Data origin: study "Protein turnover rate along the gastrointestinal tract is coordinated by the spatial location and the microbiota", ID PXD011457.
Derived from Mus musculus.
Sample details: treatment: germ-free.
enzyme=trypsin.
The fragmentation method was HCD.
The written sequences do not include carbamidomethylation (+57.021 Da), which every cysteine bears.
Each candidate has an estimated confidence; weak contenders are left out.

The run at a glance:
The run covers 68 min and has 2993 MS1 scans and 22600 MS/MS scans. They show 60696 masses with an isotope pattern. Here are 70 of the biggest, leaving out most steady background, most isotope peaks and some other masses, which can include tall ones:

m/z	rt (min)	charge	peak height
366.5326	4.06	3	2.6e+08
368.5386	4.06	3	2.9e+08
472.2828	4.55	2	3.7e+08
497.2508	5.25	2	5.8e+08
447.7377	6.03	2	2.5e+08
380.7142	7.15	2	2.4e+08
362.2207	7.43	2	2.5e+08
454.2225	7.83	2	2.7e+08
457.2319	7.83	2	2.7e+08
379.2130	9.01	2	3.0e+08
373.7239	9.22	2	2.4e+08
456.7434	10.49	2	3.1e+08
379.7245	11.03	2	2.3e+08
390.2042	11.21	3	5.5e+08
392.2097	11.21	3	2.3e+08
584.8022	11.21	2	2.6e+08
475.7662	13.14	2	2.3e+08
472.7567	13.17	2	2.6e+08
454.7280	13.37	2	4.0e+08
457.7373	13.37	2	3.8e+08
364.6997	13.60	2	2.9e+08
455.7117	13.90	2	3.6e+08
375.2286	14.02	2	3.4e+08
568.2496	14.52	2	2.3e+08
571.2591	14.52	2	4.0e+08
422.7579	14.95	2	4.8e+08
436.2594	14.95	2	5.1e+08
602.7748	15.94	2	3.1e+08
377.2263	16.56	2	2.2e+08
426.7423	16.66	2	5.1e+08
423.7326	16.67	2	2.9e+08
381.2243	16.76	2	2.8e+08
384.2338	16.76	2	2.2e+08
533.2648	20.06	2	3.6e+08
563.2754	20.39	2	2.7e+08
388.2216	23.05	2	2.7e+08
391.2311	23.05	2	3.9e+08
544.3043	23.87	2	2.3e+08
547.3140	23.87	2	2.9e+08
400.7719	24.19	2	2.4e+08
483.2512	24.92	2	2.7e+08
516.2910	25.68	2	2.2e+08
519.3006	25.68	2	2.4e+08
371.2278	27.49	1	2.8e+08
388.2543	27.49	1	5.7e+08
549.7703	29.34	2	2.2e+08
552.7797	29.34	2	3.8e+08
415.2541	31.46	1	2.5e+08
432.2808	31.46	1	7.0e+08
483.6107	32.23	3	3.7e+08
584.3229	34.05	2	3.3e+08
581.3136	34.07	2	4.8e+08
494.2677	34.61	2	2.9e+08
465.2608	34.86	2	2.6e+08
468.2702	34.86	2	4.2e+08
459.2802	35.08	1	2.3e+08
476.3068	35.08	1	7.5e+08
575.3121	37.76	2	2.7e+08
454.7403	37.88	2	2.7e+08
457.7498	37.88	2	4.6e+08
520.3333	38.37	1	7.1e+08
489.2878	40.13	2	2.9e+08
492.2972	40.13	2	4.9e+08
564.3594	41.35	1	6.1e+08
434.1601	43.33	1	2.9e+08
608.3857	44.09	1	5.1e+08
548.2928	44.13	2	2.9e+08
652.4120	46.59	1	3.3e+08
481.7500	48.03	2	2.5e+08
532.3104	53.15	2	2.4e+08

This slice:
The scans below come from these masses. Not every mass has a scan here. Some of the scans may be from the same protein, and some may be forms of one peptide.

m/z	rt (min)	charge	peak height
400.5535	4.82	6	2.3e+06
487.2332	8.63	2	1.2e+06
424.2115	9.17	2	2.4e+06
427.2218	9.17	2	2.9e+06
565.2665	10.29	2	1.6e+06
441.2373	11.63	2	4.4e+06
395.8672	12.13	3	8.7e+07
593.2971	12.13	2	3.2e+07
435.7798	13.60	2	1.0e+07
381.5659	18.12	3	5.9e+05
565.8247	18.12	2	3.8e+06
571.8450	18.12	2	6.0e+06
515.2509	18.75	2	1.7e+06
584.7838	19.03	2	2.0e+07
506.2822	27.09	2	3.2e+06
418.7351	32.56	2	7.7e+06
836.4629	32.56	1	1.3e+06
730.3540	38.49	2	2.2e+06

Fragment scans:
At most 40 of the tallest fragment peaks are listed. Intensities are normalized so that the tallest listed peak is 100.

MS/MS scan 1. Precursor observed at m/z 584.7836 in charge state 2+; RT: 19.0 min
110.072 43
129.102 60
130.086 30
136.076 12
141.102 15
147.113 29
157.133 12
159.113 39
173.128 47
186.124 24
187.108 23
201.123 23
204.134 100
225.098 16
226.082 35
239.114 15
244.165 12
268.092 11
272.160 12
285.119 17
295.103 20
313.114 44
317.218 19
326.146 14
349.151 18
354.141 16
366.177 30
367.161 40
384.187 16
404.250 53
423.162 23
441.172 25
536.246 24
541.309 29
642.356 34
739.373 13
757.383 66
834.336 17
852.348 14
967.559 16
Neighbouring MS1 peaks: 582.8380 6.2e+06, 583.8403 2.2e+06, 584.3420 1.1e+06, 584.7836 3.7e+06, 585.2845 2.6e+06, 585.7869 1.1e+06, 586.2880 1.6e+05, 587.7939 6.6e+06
Sequence: (-17.03)-QNSVDTHSIGK (0.99)
Matched peaks: 110.072 -> immonium H, 129.102 -> y1-H2O, 130.086 -> y1-NH3, 147.113 -> y1, 173.128 -> int. SI-CO, 186.124 -> y2-H2O, 187.108 -> y2-NH3, 201.123 -> int. SI, 204.134 -> y2, 225.098 -> int. HS, 226.082 -> b2, 239.114 -> int. TH, 285.119 -> a3, 295.103 -> b3-H2O, 313.114 -> b3, 317.218 -> y3, 326.146 -> int. THS, 354.141 -> int. DTH, 404.250 -> y4, 441.172 -> int. DTHS, 541.309 -> y5, 642.356 -> y6, 739.373 -> y7-H2O, 757.383 -> y7, 834.336 -> b8-H2O, 852.348 -> b8

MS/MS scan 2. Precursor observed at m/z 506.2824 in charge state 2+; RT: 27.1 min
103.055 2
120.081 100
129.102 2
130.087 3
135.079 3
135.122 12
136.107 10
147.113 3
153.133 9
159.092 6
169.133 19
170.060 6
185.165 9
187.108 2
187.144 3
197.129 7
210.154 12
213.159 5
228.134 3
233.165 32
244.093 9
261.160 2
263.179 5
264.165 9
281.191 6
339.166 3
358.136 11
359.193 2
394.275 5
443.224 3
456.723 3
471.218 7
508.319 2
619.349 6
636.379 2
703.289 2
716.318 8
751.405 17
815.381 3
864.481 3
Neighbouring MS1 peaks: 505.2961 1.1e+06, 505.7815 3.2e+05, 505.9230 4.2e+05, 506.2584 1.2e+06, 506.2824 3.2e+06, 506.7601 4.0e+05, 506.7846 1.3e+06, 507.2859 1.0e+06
Sequence: FLDQNLQK(+6.02) (0.99)
Matched peaks: 120.081 -> immonium F, 135.122 -> y1-H2O, 136.107 -> y1-NH3, 153.133 -> y1, 228.134 -> int. NL, 233.165 -> a2, 244.093 -> int. DQ, 261.160 -> b2, 263.179 -> y2-H2O, 264.165 -> y2-NH3, 281.191 -> y2, 358.136 -> int. DQN, 394.275 -> y3, 471.218 -> int. LDQN, 508.319 -> y4, 619.349 -> y5-NH3, 636.379 -> y5, 751.405 -> y6, 864.481 -> y7

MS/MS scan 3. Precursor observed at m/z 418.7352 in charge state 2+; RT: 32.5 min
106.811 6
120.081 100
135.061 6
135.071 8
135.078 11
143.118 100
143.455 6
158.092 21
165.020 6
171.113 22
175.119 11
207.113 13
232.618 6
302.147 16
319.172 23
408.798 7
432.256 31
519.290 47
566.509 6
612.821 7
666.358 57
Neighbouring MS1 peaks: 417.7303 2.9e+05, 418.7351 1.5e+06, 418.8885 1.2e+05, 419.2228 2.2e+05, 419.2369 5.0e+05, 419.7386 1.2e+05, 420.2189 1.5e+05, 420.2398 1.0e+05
Sequence: AVFSISGR (0.99)
Matched peaks: 120.081 -> immonium F, 143.118 -> a2, 158.092 -> y1-NH3, 171.113 -> b2, 175.119 -> y1, 302.147 -> y3-NH3, 319.172 -> y3, 432.256 -> y4, 519.290 -> y5, 666.358 -> y6

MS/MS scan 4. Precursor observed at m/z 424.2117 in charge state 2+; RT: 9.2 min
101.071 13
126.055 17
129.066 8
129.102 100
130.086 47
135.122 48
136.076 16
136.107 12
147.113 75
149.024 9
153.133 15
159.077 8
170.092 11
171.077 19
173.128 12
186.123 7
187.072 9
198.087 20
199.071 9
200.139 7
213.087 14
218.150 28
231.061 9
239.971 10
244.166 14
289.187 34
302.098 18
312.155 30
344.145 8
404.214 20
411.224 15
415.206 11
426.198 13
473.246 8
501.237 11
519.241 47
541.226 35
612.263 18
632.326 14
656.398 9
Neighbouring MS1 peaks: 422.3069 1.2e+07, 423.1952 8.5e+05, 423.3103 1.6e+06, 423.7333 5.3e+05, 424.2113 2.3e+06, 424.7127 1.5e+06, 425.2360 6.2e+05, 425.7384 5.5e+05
Sequence: QSLDDAAK (0.99)
Matched peaks: 101.071 -> a1, 129.102 -> y1-H2O, 130.086 -> y1-NH3, 147.113 -> y1, 159.077 -> int. DA-CO, 187.072 -> int. DA, 198.087 -> b2-H2O, 199.071 -> b2-NH3, 200.139 -> y2-H2O, 218.150 -> y2, 231.061 -> int. DD, 289.187 -> y3, 302.098 -> int. DDA, 312.155 -> b3-NH3, 344.145 -> int. LDD, 404.214 -> y4, 415.206 -> p-H2O^2, 426.198 -> b4-H2O, 519.241 -> y5, 541.226 -> b5-H2O, 612.263 -> b6-H2O, 632.326 -> y6

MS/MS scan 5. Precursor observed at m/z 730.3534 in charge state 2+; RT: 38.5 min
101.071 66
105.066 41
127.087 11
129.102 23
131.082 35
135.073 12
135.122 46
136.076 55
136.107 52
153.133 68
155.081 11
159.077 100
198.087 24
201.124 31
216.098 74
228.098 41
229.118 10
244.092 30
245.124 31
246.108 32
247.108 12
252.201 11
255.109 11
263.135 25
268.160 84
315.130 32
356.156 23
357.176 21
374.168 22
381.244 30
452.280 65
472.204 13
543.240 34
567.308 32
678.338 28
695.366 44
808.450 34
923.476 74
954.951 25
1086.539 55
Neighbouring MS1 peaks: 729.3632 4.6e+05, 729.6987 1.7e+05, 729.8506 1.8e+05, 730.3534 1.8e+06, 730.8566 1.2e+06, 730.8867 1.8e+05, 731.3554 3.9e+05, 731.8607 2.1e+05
Sequence: TGSQYDIQDAIDK(+6.02) (0.99)
Matched peaks: 101.071 -> immonium Q, 131.082 -> a2, 135.122 -> y1-H2O, 136.076 -> immonium Y, 136.107 -> y1-NH3, 153.133 -> y1, 159.077 -> b2, 198.087 -> int. SQ-H2O, 201.124 -> int. DI-CO, 216.098 -> int. SQ, 228.098 -> b3-H2O, 229.118 -> int. DI, 244.092 -> int. QD, 246.108 -> b3, 268.160 -> y2, 315.130 -> int. QDA, 356.156 -> b4-H2O, 357.176 -> int. DIQ, 374.168 -> b4, 381.244 -> y3, 452.280 -> y4, 472.204 -> int. DIQD, 567.308 -> y5, 678.338 -> y6-NH3, 695.366 -> y6, 808.450 -> y7, 923.476 -> y8, 1086.539 -> y9

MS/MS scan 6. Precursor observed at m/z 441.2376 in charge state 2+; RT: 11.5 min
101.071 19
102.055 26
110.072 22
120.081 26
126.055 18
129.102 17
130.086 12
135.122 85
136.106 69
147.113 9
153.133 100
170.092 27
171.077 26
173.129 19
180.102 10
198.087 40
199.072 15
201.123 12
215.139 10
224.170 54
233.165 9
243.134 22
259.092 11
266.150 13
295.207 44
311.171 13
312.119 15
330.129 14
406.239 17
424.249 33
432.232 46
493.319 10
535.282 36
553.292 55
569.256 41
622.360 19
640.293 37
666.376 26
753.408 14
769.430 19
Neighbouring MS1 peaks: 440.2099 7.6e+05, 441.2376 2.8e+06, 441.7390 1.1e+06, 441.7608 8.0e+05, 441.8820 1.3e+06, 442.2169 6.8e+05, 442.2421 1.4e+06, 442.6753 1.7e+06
Sequence: QSLEEAAK(+6.02) (0.99)
Matched peaks: 101.071 -> a1, 102.055 -> immonium E, 135.122 -> y1-H2O, 136.106 -> y1-NH3, 153.133 -> y1, 173.129 -> int. SL-CO, 198.087 -> b2-H2O, 199.072 -> b2-NH3, 201.123 -> int. SL, 215.139 -> int. LE-CO, 224.170 -> y2, 243.134 -> int. LE, 259.092 -> int. EE, 295.207 -> y3, 311.171 -> b3-H2O, 312.119 -> int. EEA-H2O, 330.129 -> int. EEA, 406.239 -> y4-H2O, 424.249 -> y4, 432.232 -> p-H2O^2, 535.282 -> y5-H2O, 553.292 -> y5, 569.256 -> b5-H2O, 640.293 -> b6-H2O, 666.376 -> y6, 753.408 -> y7

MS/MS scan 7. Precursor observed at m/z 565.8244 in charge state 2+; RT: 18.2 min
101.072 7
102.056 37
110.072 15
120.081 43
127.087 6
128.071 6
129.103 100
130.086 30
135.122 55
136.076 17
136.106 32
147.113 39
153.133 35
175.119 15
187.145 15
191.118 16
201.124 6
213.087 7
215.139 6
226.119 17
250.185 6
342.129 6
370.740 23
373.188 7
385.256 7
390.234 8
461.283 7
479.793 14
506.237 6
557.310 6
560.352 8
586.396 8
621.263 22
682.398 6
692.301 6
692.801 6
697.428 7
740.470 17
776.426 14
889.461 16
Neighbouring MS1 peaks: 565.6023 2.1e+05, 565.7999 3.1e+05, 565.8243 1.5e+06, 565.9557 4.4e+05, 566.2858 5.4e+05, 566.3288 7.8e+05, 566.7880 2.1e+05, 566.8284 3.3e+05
Sequence: KIEQELTAAK (0.90)
Matched peaks: 101.072 -> immonium Q, 102.056 -> immonium E, 129.103 -> y1-H2O, 130.086 -> y1-NH3, 147.113 -> y1, 201.124 -> y2-NH3, 390.234 -> y4, 557.310 -> p-NH3^2, 889.461 -> y8

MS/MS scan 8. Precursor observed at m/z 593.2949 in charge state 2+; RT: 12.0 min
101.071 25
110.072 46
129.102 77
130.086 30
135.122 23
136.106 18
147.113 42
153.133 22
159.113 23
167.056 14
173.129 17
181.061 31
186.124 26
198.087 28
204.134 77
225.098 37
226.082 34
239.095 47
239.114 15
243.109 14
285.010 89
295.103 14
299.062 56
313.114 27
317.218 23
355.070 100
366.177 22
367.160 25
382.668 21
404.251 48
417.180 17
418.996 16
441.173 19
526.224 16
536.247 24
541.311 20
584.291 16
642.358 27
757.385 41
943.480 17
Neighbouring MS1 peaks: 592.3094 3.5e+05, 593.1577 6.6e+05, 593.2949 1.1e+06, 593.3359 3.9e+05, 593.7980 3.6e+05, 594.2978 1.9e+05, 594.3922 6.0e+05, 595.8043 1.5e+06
Compared with scan 1, the neutral mass is about 17.02 Da heavier. Shared peaks include that scan's y1, y2, y3, y4, y5, y6 and y7. Moved by the same mass: that scan's b2 to 243.109.
Sequence: QNSVDTHSIGK (0.99)
Matched peaks: 101.071 -> a1, 110.072 -> immonium H, 129.102 -> y1-H2O, 130.086 -> y1-NH3, 147.113 -> y1, 186.124 -> y2-H2O, 204.134 -> y2, 225.098 -> b2-H2O, 226.082 -> b2-NH3, 239.114 -> int. TH, 243.109 -> b2, 313.114 -> b3-NH3, 317.218 -> y3, 382.668 -> b7-H2O^2, 404.251 -> y4, 441.173 -> int. DTHS, 526.224 -> b5-H2O, 541.311 -> y5, 584.291 -> p-H2O^2, 642.358 -> y6, 757.385 -> y7, 943.480 -> y9

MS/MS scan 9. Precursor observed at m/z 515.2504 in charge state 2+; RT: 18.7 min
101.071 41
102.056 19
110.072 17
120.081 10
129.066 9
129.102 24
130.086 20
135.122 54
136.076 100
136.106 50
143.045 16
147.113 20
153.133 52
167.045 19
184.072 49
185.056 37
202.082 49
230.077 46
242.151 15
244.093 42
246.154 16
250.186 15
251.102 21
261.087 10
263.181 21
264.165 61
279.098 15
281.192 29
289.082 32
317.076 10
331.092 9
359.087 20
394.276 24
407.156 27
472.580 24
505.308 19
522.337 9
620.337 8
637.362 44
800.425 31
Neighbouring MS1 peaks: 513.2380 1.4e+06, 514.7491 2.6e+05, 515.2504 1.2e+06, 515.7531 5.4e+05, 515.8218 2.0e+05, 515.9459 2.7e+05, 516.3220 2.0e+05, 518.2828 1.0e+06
Sequence: NDYDQLQK(+6.02) (0.99)
Matched peaks: 101.071 -> immonium Q, 135.122 -> y1-H2O, 136.076 -> immonium Y, 136.106 -> y1-NH3, 153.133 -> y1, 202.082 -> a2, 230.077 -> b2, 242.151 -> int. QL, 244.093 -> int. DQ, 251.102 -> int. DY-CO, 263.181 -> y2-H2O, 264.165 -> y2-NH3, 279.098 -> int. DY, 281.192 -> y2, 394.276 -> y3, 407.156 -> int. YDQ, 505.308 -> y4-NH3, 522.337 -> y4, 620.337 -> y5-NH3, 637.362 -> y5, 800.425 -> y6

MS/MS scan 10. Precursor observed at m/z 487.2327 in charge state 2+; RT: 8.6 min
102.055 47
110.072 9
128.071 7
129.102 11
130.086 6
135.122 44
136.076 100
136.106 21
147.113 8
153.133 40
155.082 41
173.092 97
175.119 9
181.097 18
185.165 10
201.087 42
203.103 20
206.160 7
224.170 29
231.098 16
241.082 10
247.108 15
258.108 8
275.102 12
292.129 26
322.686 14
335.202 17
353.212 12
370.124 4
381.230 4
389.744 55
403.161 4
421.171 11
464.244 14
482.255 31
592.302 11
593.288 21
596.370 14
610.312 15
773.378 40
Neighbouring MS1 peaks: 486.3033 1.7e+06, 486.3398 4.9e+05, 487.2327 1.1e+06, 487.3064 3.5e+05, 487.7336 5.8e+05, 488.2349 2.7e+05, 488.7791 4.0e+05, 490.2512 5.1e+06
Sequence: AEYQEEAK(+6.02) (0.99)
Matched peaks: 102.055 -> immonium E, 135.122 -> y1-H2O, 136.076 -> immonium Y, 136.106 -> y1-NH3, 153.133 -> y1, 173.092 -> a2, 201.087 -> b2, 206.160 -> y2-H2O, 224.170 -> y2, 258.108 -> int. QE, 292.129 -> int. YQ, 335.202 -> y3-H2O, 353.212 -> y3, 403.161 -> int. EYQ-H2O, 421.171 -> int. EYQ, 464.244 -> y4-H2O, 482.255 -> y4, 592.302 -> y5-H2O, 593.288 -> y5-NH3, 610.312 -> y5, 773.378 -> y6

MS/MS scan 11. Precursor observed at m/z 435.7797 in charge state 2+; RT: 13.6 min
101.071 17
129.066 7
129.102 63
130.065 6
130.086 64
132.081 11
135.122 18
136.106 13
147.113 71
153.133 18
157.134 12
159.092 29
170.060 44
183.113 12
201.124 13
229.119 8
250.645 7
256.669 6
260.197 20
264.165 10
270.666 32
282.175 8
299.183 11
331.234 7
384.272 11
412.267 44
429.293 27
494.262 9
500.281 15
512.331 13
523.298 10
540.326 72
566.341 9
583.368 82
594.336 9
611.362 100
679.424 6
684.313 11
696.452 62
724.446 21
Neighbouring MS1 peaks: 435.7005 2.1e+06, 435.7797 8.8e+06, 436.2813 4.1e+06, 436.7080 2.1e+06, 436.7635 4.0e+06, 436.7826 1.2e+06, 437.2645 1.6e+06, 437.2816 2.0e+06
Sequence: RAALQALK (0.99)
Matched peaks: 101.071 -> immonium Q, 129.102 -> y1-H2O, 130.086 -> y1-NH3, 147.113 -> y1, 260.197 -> y2, 270.666 -> b5^2, 299.183 -> b3, 331.234 -> y3, 384.272 -> a4, 412.267 -> b4, 512.331 -> a5, 523.298 -> b5-NH3, 540.326 -> b5, 583.368 -> a6, 594.336 -> b6-NH3, 611.362 -> b6, 696.452 -> a7, 724.446 -> b7

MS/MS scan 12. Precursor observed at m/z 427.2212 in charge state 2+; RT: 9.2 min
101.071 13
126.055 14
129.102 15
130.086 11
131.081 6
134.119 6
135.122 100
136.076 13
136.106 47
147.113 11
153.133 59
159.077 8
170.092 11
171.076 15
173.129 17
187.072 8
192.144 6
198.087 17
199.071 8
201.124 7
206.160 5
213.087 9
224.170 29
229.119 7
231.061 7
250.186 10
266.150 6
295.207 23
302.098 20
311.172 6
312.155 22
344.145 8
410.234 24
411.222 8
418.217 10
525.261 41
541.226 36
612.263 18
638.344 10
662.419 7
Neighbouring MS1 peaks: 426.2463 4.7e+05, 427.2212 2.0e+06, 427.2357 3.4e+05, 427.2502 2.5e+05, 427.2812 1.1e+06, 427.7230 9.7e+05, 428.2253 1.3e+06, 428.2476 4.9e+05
Compared with scan 4, the neutral mass is about 6.02 Da heavier. Shifted by that mass: scan 4's y1 to 153.133, y2 to 224.170, y3 to 295.207, y4 to 410.234, y5 to 525.261.
Sequence: QSLDDAAK(+6.02) (0.99)
Matched peaks: 101.071 -> a1, 135.122 -> y1-H2O, 136.106 -> y1-NH3, 153.133 -> y1, 159.077 -> int. DA-CO, 173.129 -> int. SL-CO, 187.072 -> int. DA, 198.087 -> b2-H2O, 199.071 -> b2-NH3, 201.124 -> int. SL, 206.160 -> y2-H2O, 224.170 -> y2, 229.119 -> int. LD, 231.061 -> int. DD, 295.207 -> y3, 302.098 -> int. DDA, 311.172 -> b3-H2O, 312.155 -> b3-NH3, 344.145 -> int. LDD, 410.234 -> y4, 418.217 -> p-H2O^2, 525.261 -> y5, 541.226 -> b5-H2O, 612.263 -> b6-H2O, 638.344 -> y6

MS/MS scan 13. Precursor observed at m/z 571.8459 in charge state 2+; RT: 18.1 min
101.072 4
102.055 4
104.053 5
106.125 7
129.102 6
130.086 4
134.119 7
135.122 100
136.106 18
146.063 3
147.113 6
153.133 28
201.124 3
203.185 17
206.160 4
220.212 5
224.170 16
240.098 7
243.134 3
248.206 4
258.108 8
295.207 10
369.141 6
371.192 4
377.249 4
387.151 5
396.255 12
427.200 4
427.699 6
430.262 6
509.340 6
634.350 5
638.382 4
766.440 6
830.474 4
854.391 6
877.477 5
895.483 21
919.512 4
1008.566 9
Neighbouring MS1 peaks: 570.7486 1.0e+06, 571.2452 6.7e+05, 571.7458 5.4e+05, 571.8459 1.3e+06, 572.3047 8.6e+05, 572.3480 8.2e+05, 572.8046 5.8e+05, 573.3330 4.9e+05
Sequence: K(+6.02)IEQELTAAK(+6.02) (0.99)
Matched peaks: 101.072 -> immonium Q, 102.055 -> immonium E, 135.122 -> y1-H2O, 136.106 -> y1-NH3, 153.133 -> y1, 206.160 -> y2-H2O, 220.212 -> a2, 224.170 -> y2, 240.098 -> int. EQ-H2O, 243.134 -> int. IE, 248.206 -> b2, 258.108 -> int. EQ, 295.207 -> y3, 369.141 -> int. EQE-H2O, 371.192 -> int. IEQ, 377.249 -> b3, 387.151 -> int. EQE, 396.255 -> y4, 509.340 -> y5, 634.350 -> b5, 638.382 -> y6, 766.440 -> y7, 830.474 -> b7-H2O, 877.477 -> y8-H2O, 895.483 -> y8, 919.512 -> b8, 1008.566 -> y9

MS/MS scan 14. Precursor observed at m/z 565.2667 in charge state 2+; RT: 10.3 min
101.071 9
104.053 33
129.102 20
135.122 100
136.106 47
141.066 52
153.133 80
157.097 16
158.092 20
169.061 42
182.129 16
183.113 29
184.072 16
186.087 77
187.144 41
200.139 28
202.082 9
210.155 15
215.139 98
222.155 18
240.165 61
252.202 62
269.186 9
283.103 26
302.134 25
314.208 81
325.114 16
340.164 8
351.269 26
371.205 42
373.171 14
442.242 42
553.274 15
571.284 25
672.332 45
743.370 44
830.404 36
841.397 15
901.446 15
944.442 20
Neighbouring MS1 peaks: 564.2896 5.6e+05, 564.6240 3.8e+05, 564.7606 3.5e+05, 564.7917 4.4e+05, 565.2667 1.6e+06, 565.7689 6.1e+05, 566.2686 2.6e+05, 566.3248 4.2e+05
Sequence: ANNSATEAMSK(+6.02) (0.99)
Matched peaks: 104.053 -> immonium M, 135.122 -> y1-H2O, 136.106 -> y1-NH3, 153.133 -> y1, 158.092 -> a2, 169.061 -> b2-NH3, 184.072 -> int. NS-H2O, 186.087 -> b2, 202.082 -> int. NS, 222.155 -> y2-H2O, 240.165 -> y2, 283.103 -> b3-NH3, 302.134 -> int. ATE, 371.205 -> y3, 373.171 -> int. ATEA, 442.242 -> y4, 553.274 -> y5-H2O, 571.284 -> y5, 672.332 -> y6, 743.370 -> y7, 830.404 -> y8, 944.442 -> y9

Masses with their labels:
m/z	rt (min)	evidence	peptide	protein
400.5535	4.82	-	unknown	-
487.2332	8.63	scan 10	AEYQEEAK(+6.02)	Dsp
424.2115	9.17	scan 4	QSLDDAAK	Dsp
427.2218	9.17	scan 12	QSLDDAAK(+6.02)	Dsp
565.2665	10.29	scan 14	ANNSATEAMSK(+6.02)	Dsp
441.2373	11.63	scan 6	QSLEEAAK(+6.02)	Dsp
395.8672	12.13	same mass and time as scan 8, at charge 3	QNSVDTHSIGK	Tgm3
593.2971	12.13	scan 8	QNSVDTHSIGK	Tgm3
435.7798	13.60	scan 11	RAALQALK	Chmp4b (or a close relative)
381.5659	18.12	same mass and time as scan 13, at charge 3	K(+6.02)IEQELTAAK(+6.02)	Chmp4b
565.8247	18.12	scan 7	KIEQELTAAK	Chmp4b
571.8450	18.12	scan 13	K(+6.02)IEQELTAAK(+6.02)	Chmp4b
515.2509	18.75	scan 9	NDYDQLQK(+6.02)	Dsp
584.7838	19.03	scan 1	(-17.03)-QNSVDTHSIGK	Tgm3
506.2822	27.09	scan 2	FLDQNLQK(+6.02)	Dsp
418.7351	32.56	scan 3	AVFSISGR	Tgm3
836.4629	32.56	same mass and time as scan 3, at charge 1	AVFSISGR	Tgm3
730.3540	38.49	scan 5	TGSQYDIQDAIDK(+6.02)	Dsp

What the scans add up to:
- Scans 1, 3 and 8: 2 peptides of Protein-glutamine gamma-glutamyltransferase E (Tgm3, Q08189). These scans cover residues 72-79 and 411-421 of its 693 residues.
- Scans 2, 4, 5, 6, 9, 10, 12 and 14: 7 peptides of Desmoplakin (Dsp, E9Q557). These scans cover residues 1069-1076, 1149-1156, 1323-1330, 1344-1351, 1479-1486, 1529-1539 and 2536-2548 of its 2883 residues.
- Scans 7, 11 and 13: 2 peptides of Charged multivesicular body protein 4b (Chmp4b, Q9D8B3). These scans cover residues 46-55 and 63-70 of its 224 residues. 1 of the peptides could also come from a close relative.